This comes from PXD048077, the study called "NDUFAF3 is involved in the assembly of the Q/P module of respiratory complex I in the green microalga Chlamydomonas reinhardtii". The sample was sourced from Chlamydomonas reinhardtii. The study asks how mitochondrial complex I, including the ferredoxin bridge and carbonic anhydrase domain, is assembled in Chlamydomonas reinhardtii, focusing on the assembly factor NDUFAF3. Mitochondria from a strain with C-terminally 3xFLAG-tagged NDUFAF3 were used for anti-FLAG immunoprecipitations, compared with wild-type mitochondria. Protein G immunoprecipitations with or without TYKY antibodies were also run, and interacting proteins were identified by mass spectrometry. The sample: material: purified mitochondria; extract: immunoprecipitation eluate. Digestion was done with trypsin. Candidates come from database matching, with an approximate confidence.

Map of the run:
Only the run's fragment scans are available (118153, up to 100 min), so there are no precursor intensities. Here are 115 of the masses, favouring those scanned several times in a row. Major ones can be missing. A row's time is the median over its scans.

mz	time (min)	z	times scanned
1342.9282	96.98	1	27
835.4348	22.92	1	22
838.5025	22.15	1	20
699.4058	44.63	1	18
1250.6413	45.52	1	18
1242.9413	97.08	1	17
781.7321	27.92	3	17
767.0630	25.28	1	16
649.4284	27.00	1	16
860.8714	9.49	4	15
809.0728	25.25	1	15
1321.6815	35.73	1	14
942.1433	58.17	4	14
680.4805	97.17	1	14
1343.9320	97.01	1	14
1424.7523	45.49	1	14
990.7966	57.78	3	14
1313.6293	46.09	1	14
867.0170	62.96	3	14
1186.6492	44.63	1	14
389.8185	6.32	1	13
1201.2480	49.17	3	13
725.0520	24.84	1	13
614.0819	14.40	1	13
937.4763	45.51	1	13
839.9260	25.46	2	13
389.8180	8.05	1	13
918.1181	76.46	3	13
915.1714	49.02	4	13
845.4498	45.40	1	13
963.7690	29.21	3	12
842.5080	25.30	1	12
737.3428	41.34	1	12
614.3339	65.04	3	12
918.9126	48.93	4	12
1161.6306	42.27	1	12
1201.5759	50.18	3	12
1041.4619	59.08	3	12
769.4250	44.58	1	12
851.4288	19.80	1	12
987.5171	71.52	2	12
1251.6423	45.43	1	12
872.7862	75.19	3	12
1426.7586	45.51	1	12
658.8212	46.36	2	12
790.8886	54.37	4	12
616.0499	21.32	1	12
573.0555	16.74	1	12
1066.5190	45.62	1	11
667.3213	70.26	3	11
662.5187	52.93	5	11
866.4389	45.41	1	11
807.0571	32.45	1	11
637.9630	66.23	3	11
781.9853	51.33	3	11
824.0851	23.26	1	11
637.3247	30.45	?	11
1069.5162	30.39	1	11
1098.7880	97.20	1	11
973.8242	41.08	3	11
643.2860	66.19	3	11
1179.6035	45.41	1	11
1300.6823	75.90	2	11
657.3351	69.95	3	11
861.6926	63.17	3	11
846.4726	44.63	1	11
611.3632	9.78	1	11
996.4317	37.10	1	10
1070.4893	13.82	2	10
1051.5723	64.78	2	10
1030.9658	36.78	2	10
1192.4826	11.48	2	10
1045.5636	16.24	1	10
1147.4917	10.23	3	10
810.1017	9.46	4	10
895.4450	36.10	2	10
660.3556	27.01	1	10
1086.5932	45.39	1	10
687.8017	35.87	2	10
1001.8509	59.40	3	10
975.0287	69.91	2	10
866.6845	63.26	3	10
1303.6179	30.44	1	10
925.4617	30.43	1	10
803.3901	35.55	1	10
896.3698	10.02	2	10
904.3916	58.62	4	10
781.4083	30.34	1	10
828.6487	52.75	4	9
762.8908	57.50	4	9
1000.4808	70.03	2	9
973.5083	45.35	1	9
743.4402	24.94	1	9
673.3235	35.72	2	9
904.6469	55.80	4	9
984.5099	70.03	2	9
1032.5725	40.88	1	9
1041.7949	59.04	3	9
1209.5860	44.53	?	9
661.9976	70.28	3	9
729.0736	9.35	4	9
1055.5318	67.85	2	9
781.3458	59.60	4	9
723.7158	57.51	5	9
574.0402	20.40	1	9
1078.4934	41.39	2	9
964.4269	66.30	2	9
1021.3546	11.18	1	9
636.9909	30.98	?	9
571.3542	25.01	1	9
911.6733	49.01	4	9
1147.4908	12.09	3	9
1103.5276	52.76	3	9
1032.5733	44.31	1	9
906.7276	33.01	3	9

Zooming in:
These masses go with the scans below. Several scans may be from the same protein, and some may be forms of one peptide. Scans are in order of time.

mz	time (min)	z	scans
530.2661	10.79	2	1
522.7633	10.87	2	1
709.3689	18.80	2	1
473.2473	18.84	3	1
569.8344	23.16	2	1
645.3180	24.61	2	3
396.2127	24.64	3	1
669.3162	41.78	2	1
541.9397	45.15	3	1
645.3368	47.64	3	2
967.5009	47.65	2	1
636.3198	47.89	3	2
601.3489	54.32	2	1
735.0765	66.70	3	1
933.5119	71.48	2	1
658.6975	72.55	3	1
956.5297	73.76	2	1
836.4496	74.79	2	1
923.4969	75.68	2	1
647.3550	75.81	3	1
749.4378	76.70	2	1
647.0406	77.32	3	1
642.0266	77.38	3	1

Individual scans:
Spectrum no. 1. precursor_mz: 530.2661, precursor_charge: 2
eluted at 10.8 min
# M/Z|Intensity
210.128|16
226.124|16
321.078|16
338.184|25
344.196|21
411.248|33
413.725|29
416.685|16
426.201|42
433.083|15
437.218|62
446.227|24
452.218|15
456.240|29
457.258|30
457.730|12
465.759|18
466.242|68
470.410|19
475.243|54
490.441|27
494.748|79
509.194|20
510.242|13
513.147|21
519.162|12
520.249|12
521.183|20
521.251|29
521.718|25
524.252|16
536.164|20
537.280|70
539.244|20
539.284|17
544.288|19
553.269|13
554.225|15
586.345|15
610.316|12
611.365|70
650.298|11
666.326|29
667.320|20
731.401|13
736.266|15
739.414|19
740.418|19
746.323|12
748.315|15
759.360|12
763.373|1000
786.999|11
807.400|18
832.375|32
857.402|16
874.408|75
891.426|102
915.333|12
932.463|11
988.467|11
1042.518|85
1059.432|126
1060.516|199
Best hit: APQPEAQYR - 99%
Peaks accounted for: {"763.373": "y6", "891.426": "y7", "494.748": "y8^2", "874.408": "y7-NH3", "537.280": "y4", "466.242": "y3", "437.218": "y7-H2O^2", "426.201": "int. QPEA", "521.251": "precursor-H2O^2", "666.326": "y5", "338.184": "y2", "446.227": "y7^2", "452.218": "int. PQPE", "520.249": "y4-NH3", "988.467": "y8"}

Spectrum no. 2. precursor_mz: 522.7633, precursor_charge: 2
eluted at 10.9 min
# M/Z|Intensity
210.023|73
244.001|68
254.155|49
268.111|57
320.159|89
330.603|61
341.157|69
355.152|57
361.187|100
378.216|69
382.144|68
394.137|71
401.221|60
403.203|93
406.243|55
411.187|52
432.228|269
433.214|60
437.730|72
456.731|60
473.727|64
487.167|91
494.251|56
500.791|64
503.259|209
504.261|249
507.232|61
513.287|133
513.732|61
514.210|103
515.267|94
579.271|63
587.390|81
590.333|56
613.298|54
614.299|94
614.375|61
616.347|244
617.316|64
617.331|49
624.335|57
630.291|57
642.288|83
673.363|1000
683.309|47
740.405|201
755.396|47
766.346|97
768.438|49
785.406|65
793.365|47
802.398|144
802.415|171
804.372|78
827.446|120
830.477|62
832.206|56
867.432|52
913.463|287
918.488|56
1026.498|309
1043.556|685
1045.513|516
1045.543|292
Best hit: GGQEGLAAEGR - 90%
Peaks accounted for: {"673.363": "y7", "432.228": "y4", "616.347": "y6", "503.259": "y5", "802.398": "y8", "361.187": "y3", "456.731": "y9-H2O^2", "494.251": "y10^2", "613.298": "b7"}

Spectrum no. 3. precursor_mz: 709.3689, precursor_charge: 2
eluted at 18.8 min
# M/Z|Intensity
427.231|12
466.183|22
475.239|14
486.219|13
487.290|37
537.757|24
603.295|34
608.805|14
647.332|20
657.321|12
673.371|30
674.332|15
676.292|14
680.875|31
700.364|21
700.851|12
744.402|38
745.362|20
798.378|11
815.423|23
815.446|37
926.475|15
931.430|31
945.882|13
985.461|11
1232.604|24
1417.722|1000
Best hit: KGAMSQAAADAALGR - 90%
Peaks accounted for: {"1417.722": "precursor", "744.402": "y8", "815.446": "y9", "487.290": "y5", "603.295": "b6", "931.430": "b10", "673.371": "y7", "1232.604": "y13", "700.364": "precursor-H2O^2", "745.362": "b8", "674.332": "b7", "926.475": "y10-NH3", "475.239": "b5", "700.851": "precursor-NH3^2", "798.378": "b9-H2O"}

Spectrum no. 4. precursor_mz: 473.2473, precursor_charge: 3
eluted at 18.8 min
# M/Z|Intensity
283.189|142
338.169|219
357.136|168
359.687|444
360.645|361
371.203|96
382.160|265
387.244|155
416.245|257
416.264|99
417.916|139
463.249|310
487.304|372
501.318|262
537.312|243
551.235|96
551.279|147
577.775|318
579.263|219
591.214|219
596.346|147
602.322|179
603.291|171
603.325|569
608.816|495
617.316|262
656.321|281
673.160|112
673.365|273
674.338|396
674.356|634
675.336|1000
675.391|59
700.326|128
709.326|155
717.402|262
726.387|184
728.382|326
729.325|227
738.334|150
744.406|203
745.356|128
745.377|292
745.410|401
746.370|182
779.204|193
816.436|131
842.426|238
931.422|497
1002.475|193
The same neutral mass as scan 3, at another charge and at about the same time. Recurring here: that scan's b6, b7, b8, b10, y7 and y8.
Best hit: KGAMSQAAADAALGR - 90%
Peaks accounted for: {"931.422": "b10", "674.338": "b7", "487.304": "y5", "463.249": "y10-H2O^2", "656.321": "b7-H2O", "673.365": "y7", "744.406": "y8", "1002.475": "b11", "726.387": "y8-H2O", "602.322": "y6", "603.291": "b6", "745.356": "b8", "416.264": "y4"}

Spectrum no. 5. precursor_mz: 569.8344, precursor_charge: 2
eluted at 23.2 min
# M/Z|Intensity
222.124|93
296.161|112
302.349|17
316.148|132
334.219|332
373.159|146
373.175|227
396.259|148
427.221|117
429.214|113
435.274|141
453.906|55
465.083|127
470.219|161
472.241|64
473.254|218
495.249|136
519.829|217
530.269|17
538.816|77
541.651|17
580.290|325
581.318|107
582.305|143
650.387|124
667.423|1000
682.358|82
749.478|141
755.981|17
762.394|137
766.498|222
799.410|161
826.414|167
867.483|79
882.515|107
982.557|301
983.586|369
Best hit: GVTDVPGLKPR - 50%
Peaks accounted for: {"667.423": "y6", "334.219": "y6^2", "982.557": "y9", "373.175": "b4", "766.498": "y7", "396.259": "int. PGLK", "749.478": "y7-NH3", "316.148": "int. VTD", "650.387": "y6-NH3", "867.483": "b9", "472.241": "b5"}

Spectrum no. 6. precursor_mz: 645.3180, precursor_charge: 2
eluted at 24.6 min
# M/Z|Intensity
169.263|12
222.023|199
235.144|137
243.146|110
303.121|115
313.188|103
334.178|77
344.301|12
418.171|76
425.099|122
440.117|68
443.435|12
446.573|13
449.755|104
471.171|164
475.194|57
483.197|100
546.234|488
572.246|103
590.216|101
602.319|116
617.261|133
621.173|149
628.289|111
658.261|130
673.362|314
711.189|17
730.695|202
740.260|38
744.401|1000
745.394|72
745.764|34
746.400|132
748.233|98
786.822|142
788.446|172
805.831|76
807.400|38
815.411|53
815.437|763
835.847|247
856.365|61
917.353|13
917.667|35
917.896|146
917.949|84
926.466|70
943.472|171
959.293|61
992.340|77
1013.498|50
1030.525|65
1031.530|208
Compared with scan 4, the neutral mass is about 128.10 Da lighter. Shared peaks include that scan's y6, y7 and y8. Moved by the same mass: scan 4's b6 to 475.194 (b5 here), b7 to 546.234 (b6 here), b8 to 617.261 (b7 here).
Best hit: GAMSQAAADAALGR - 90%
Peaks accounted for: {"744.401": "y8", "815.437": "y9", "546.234": "b6", "673.362": "y7", "617.261": "b7", "602.319": "y6", "313.188": "int. AALG", "926.466": "y10-NH3", "1030.525": "y11", "856.365": "b10-H2O", "475.194": "b5", "1013.498": "y11-NH3"}

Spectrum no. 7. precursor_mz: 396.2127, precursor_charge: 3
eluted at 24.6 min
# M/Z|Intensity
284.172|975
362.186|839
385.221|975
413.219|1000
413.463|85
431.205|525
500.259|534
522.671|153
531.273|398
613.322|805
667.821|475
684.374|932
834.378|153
Best hit: AFAAAAALDTHK - 90%
Peaks accounted for: {"284.172": "y2", "385.221": "y3", "684.374": "y6", "613.322": "y5"}

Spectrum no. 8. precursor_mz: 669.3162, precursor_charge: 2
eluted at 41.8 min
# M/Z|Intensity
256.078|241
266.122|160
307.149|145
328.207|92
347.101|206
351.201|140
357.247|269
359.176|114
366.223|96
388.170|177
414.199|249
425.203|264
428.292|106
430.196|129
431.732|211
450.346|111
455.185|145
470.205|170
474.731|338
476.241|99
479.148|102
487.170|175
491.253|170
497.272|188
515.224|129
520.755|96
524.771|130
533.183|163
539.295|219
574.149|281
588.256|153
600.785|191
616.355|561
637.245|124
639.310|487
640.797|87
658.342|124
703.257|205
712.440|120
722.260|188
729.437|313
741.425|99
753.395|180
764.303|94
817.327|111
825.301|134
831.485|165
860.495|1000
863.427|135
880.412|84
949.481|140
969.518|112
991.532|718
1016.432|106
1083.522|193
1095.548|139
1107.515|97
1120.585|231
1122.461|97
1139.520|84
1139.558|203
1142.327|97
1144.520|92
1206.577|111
Best hit: GC[+57.0215]EMMLTSAPIK - 99%
Peaks accounted for: {"860.495": "y8", "991.532": "y9", "616.355": "y6", "729.437": "y7", "357.247": "y3", "1120.585": "y10", "347.101": "b3", "722.260": "b6", "428.292": "y4", "640.797": "y11^2"}

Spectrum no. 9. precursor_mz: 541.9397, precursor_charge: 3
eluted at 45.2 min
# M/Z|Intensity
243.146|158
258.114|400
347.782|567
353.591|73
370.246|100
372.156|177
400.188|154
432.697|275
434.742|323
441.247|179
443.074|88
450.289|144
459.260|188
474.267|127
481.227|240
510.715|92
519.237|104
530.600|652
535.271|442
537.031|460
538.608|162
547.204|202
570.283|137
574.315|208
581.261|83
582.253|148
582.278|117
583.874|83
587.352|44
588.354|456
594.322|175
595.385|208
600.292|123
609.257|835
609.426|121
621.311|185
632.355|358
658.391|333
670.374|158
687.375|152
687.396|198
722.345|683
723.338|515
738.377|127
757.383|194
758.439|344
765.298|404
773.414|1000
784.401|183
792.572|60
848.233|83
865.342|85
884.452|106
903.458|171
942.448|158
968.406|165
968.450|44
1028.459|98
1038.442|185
Best hit: NKLNDLEDALQQAK with an aluminium ion in place of three protons (+23.958 Da); the site is not settled - 90%
Peaks accounted for: {"773.414": "y7", "609.257": "b5", "722.345": "b6", "658.391": "y6", "441.247": "int. ALQQ", "243.146": "b2", "474.267": "y4", "884.452": "y8-H2O", "519.237": "b9^2", "510.715": "b9-NH3^2", "581.261": "a5", "587.352": "y5"}

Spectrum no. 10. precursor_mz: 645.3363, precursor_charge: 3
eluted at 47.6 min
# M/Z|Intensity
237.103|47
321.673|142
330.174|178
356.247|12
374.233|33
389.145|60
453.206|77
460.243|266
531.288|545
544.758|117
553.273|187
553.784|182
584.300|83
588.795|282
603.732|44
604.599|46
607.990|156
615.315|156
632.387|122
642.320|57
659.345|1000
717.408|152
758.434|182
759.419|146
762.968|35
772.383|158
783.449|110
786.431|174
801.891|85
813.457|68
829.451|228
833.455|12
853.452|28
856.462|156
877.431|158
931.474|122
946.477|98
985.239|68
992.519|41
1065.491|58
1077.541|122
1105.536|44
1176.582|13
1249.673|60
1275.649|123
Best hit: GLAHPQLC[+57.0215]LDAVQAGVER - 90%
Peaks accounted for: {"659.345": "y6", "531.288": "y5", "588.795": "b11^2", "460.243": "y4", "829.451": "y8", "553.273": "b10^2", "330.174": "y6^2", "877.431": "b8", "717.408": "b7", "1275.649": "b12", "1077.541": "a10", "544.758": "b10-NH3^2", "389.145": "int. C[+57.0215]LD", "642.320": "y6-NH3", "1105.536": "b10", "1176.582": "b11"}

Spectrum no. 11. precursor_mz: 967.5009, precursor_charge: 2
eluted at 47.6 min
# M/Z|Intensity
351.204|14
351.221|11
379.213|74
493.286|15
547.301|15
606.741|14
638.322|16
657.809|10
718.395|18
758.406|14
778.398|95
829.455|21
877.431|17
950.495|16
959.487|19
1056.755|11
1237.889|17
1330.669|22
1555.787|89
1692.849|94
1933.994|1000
Best hit: GLAHPQLC[+57.0215]LDAVQAGVER - 90%
Peaks accounted for: {"1933.994": "precursor", "778.398": "y14^2", "1692.849": "y15", "1555.787": "y14", "379.213": "b4", "1330.669": "y12", "829.455": "y8", "877.431": "b8", "638.322": "b12^2", "758.406": "y7"}

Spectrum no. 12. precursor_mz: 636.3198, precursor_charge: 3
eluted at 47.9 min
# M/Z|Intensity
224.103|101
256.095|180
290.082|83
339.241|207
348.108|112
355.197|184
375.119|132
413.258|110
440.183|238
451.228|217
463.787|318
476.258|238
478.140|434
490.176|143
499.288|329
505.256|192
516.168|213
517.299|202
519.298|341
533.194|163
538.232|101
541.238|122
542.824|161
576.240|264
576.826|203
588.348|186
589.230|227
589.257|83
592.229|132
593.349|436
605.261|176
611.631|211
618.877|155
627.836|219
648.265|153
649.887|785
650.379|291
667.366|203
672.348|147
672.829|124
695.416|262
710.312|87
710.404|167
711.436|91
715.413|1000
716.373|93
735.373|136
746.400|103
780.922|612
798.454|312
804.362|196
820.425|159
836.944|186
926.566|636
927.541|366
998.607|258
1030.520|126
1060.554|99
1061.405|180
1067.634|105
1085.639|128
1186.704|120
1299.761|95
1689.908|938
Best hit: GC[+57.0215]EMMLTSAPIKAEAGLK - 90%
Peaks accounted for: {"715.413": "y14^2", "1689.908": "y16", "649.887": "y13^2", "926.566": "y9", "780.922": "y15^2", "593.349": "y12^2", "478.140": "b4", "499.288": "y5-H2O", "463.787": "y9^2", "339.241": "int. PIK", "517.299": "y5", "836.944": "y16-NH3^2", "542.824": "y11^2", "290.082": "int. C[+57.0215]E"}

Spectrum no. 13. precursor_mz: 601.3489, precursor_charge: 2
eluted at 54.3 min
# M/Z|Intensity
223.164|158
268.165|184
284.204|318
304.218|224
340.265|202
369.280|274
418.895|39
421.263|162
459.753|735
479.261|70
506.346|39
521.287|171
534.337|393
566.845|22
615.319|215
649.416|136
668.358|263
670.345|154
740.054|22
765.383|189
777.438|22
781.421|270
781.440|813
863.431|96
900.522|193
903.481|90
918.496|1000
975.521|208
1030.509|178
Best hit: ALVHIFFAQR - 90%
Peaks accounted for: {"918.496": "y7", "781.440": "y6", "459.753": "y7^2", "534.337": "b5", "284.204": "b3", "668.358": "y5", "521.287": "y4", "421.263": "b4", "506.346": "a5"}

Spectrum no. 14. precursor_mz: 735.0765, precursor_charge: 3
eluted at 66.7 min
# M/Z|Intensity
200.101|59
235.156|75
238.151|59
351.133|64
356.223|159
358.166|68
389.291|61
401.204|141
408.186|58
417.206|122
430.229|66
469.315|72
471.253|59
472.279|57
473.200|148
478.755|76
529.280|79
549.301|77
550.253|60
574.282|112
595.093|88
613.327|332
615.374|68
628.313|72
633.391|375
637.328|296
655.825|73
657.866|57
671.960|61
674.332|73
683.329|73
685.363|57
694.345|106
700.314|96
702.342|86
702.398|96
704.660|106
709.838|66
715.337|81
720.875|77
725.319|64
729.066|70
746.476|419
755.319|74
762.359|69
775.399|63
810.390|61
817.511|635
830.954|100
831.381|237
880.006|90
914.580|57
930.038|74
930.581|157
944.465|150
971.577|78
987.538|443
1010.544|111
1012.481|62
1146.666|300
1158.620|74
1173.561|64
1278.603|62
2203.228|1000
Best hit: TKDTGAQELLDTLALSSAIKK - 99%
Peaks accounted for: {"817.511": "y8", "987.538": "y19^2", "746.476": "y7", "633.391": "y6", "1146.666": "y11", "831.381": "b8", "944.465": "b9", "401.204": "int. DTLA", "574.282": "b6", "702.342": "b7", "529.280": "b10^2", "628.313": "b12-H2O^2", "729.066": "precursor-H2O^3", "615.374": "y6-H2O", "200.101": "int. AQ"}

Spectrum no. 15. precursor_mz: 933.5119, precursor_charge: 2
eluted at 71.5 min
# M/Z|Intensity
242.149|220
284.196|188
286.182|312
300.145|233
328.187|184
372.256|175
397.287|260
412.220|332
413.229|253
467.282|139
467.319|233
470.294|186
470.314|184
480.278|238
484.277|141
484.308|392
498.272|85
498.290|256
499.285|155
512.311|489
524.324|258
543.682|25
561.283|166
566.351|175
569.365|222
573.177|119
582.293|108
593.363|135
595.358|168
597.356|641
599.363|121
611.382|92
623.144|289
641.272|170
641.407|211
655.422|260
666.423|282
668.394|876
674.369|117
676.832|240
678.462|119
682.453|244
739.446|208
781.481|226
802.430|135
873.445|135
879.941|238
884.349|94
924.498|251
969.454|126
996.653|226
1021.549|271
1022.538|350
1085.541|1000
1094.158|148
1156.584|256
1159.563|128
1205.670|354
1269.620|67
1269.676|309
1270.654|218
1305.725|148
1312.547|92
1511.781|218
Best hit: LGLVDVLAPDAAGLM[+15.9949]PAAR - 99%
Peaks accounted for: {"1085.541": "y11", "597.356": "b6", "1205.670": "y13-CH4SO", "1269.676": "y13", "1021.549": "y11-CH4SO", "498.290": "b5", "1156.584": "y12", "924.498": "precursor-H2O^2", "480.278": "b5-H2O", "781.481": "b8", "569.365": "a6", "242.149": "int. AGL", "284.196": "b3", "470.294": "a5", "328.187": "int. LVD", "561.283": "y5", "1305.725": "b14", "802.430": "y8", "873.445": "y9", "674.369": "y6"}

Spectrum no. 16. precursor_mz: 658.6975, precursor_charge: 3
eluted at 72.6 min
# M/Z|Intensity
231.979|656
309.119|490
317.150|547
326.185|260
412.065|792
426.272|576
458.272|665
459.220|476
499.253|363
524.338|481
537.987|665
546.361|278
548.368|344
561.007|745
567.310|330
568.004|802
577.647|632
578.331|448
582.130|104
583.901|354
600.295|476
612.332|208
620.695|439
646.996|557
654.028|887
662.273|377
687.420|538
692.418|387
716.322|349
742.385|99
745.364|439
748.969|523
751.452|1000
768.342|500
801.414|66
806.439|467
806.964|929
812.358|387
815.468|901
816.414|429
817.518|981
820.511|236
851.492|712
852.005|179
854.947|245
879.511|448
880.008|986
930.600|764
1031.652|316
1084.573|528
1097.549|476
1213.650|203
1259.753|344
Best hit: DTGAQELLDTLALSSAIKK - 90%
Peaks accounted for: {"751.452": "y14^2", "817.518": "y8", "806.964": "y15-NH3^2", "815.468": "y15^2", "930.600": "y9", "879.511": "y17^2", "1259.753": "y12", "1031.652": "y10", "546.361": "y5"}

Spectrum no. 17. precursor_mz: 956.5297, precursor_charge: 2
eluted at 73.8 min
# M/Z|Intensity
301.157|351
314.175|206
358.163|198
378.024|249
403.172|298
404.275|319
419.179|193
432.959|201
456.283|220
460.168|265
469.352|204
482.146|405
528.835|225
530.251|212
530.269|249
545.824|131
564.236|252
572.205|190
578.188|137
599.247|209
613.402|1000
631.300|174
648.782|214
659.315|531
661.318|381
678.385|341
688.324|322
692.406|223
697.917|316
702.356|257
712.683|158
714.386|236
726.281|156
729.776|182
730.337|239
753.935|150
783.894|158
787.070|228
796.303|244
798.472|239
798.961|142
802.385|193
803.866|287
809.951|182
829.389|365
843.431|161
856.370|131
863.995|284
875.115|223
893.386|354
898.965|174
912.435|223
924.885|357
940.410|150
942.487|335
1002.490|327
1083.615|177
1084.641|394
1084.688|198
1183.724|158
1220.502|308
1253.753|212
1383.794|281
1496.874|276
Best hit: ADMVIEAVIEDIPLKQK - 90%
Peaks accounted for: {"613.402": "y5", "659.315": "b6", "942.487": "b9", "530.269": "b5", "730.337": "b7", "1253.753": "y11"}

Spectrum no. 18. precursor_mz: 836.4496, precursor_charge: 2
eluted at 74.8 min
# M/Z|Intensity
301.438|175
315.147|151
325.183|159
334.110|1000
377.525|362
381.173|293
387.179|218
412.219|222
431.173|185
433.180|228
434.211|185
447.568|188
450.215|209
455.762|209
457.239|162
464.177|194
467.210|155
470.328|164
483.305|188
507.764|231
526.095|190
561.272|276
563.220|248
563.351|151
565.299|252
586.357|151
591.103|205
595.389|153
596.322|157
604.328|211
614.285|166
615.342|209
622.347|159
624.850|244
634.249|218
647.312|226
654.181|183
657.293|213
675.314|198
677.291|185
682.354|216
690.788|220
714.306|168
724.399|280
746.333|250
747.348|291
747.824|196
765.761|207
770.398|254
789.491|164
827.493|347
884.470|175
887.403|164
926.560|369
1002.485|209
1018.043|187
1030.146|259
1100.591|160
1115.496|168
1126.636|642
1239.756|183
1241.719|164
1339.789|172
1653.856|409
Best hit: ADM[+15.9949]VIEAVIEDIPLK - 99%
Peaks accounted for: {"334.110": "b3", "1126.636": "y10", "926.560": "y8", "827.493": "y7", "746.333": "b7", "433.180": "b4", "647.312": "a6", "657.293": "b6-H2O", "675.314": "b6", "470.328": "y4"}

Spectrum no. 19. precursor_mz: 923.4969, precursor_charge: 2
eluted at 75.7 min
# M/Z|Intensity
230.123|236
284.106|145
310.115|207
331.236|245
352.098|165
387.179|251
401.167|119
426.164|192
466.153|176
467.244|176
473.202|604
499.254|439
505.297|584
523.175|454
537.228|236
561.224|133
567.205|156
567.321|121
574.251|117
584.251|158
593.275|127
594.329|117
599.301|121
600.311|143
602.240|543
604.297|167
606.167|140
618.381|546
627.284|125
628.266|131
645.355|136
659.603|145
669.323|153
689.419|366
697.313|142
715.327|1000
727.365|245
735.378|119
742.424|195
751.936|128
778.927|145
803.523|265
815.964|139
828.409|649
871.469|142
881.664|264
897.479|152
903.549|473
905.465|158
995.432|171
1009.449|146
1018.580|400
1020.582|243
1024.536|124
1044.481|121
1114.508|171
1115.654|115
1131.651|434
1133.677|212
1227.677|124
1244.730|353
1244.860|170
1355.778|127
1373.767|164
Against scan 16, the neutral mass is about 128.09 Da lighter. Shifted by that mass: that scan's y8 to 689.419 (y7 here), y10 to 903.549 (y9 here), y12 to 1131.651 (y11 here).
Best hit: DTGAQELLDTLALSSAIK - 99%
Peaks accounted for: {"715.327": "b7", "828.409": "b8", "473.202": "b5", "505.297": "y5", "618.381": "y6", "602.240": "b6", "903.549": "y9", "1131.651": "y11", "1018.580": "y10", "689.419": "y7", "1244.730": "y12", "331.236": "y3", "742.424": "y14-H2O^2", "1373.767": "y13", "697.313": "b7-H2O", "1355.778": "y13-H2O", "1044.481": "b10"}

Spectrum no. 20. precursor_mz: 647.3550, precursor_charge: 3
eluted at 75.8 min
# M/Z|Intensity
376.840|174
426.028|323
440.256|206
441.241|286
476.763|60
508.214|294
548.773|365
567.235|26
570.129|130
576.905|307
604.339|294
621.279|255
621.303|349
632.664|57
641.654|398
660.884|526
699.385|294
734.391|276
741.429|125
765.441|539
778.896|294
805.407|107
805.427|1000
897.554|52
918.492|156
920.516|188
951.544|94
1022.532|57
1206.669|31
Best hit: TDKLPPLGEALALLDM[+15.9949]AR - 90%
Peaks accounted for: {"805.427": "y7", "765.441": "b7", "621.303": "y5", "508.214": "y4", "441.241": "b4-NH3", "734.391": "y6", "440.256": "b4-H2O", "918.492": "y8", "1022.532": "b10", "1206.669": "b12"}

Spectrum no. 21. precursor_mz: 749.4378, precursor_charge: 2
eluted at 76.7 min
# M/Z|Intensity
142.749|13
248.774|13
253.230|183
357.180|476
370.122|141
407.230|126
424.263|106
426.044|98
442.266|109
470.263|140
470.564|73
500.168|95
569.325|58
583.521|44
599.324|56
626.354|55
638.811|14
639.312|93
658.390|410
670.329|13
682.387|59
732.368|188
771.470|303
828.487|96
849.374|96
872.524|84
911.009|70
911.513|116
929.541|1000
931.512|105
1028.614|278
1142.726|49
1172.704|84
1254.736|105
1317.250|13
Best hit: DLQLVGTLAEALVR - 99%
Peaks accounted for: {"929.541": "y9", "357.180": "b3", "658.390": "y6", "771.470": "y7", "1028.614": "y10", "470.263": "b4", "911.513": "b9", "442.266": "a4", "872.524": "y8", "569.325": "b5", "626.354": "b6"}

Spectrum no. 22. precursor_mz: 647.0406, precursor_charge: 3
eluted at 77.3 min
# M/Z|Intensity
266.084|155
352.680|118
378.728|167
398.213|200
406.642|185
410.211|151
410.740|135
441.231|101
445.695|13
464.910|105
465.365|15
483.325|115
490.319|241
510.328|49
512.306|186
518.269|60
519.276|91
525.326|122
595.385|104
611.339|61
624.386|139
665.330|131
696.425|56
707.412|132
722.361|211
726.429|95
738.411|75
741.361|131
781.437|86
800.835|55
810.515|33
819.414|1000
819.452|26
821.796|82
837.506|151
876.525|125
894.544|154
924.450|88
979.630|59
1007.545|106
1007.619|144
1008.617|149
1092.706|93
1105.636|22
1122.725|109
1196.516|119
Best hit: LGLPELTLGIIPGFGGTQR - 90%
Peaks accounted for: {"819.414": "y8", "722.361": "y7", "894.544": "b9", "410.211": "y8^2", "837.506": "b8", "1008.617": "b10 M+1", "1007.619": "b10", "876.525": "b9-H2O", "352.680": "y7-H2O^2", "611.339": "int. PELTLG", "518.269": "y5", "819.452": "y16-H2O^2"}

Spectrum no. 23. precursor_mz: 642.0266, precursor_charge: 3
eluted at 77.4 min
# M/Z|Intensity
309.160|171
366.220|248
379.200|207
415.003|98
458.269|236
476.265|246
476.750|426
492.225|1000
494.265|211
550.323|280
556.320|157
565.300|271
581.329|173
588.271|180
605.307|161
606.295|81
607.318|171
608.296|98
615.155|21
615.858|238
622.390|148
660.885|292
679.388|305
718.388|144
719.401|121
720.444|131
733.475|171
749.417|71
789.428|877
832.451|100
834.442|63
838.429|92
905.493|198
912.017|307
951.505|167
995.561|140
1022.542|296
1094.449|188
Compared with scan 20, this peptide measures about 15.99 Da lighter. Recurring here: scan 20's b10. Moved by the same mass: that scan's y4 to 492.225, y5 to 605.307, y7 to 789.428.
Best hit: TDKLPPLGEALALLDMAR - 90%
Peaks accounted for: {"492.225": "y4", "789.428": "y7", "912.017": "y17^2", "1022.542": "b10", "565.300": "int. PPLGEA", "476.265": "b9^2", "458.269": "b4", "588.271": "y5-NH3", "581.329": "int. PLGEAL", "951.505": "b9", "605.307": "y5", "718.388": "y6"}

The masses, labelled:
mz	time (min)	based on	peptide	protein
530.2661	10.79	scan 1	APQPEAQYR	Uncharacterized protein (A0A2K3CS97)
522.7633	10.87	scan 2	GGQEGLAAEGR	Uncharacterized protein (A0A2K3CS97)
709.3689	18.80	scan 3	KGAMSQAAADAALGR	Uncharacterized protein (A0A2K3CS97)
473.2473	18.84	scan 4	KGAMSQAAADAALGR	Uncharacterized protein (A0A2K3CS97)
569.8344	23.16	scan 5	GVTDVPGLKPR (uncertain)	Uncharacterized protein (A0A2K3CS97), if the peptide is right
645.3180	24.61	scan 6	GAMSQAAADAALGR	Uncharacterized protein (A0A2K3CS97)
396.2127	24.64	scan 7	AFAAAAALDTHK	Uncharacterized protein (A0A2K3CS97)
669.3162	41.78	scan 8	GC[+57.0215]EMMLTSAPIK	Uncharacterized protein (A0A2K3CS97)
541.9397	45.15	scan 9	NKLNDLEDALQQAK, carrying an aluminium ion in place of three protons (+23.958 Da) at an undetermined site	-
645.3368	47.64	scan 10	GLAHPQLC[+57.0215]LDAVQAGVER	Uncharacterized protein (A0A2K3CS97)
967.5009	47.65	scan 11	GLAHPQLC[+57.0215]LDAVQAGVER	Uncharacterized protein (A0A2K3CS97)
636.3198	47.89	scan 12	GC[+57.0215]EMMLTSAPIKAEAGLK	Uncharacterized protein (A0A2K3CS97)
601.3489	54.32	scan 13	ALVHIFFAQR	Uncharacterized protein (A0A2K3CS97)
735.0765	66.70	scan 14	TKDTGAQELLDTLALSSAIKK	Uncharacterized protein (A0A2K3CS97)
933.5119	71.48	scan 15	LGLVDVLAPDAAGLM[+15.9949]PAAR	Uncharacterized protein (A0A2K3CS97)
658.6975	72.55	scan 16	DTGAQELLDTLALSSAIKK	Uncharacterized protein (A0A2K3CS97)
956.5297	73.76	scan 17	ADMVIEAVIEDIPLKQK	Uncharacterized protein (A0A2K3CS97)
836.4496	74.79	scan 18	ADM[+15.9949]VIEAVIEDIPLK	Uncharacterized protein (A0A2K3CS97)
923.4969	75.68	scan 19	DTGAQELLDTLALSSAIK	Uncharacterized protein (A0A2K3CS97)
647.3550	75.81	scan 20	TDKLPPLGEALALLDM[+15.9949]AR	Uncharacterized protein (A0A2K3CS97)
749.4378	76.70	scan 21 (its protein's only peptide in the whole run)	DLQLVGTLAEALVR	Uncharacterized protein (A8J070) (rests on one peptide)
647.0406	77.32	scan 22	LGLPELTLGIIPGFGGTQR	Uncharacterized protein (A0A2K3CS97)
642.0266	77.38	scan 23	TDKLPPLGEALALLDMAR	Uncharacterized protein (A0A2K3CS97)

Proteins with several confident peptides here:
- Scans 1, 2, 3, 4, 6, 7, 8, 10, 11, 12, 13, 14, 15, 16, 17, 18, 19, 20, 22 and 23: 17 peptides of Uncharacterized protein (CHLRE_16g695050v5, A0A2K3CS97). These scans cover residues 2-10, 131-149, 159-195, 215-232, 241-291, 363-377, 390-406 and 467-487 of its 734 residues. Scan 5 may belong here too.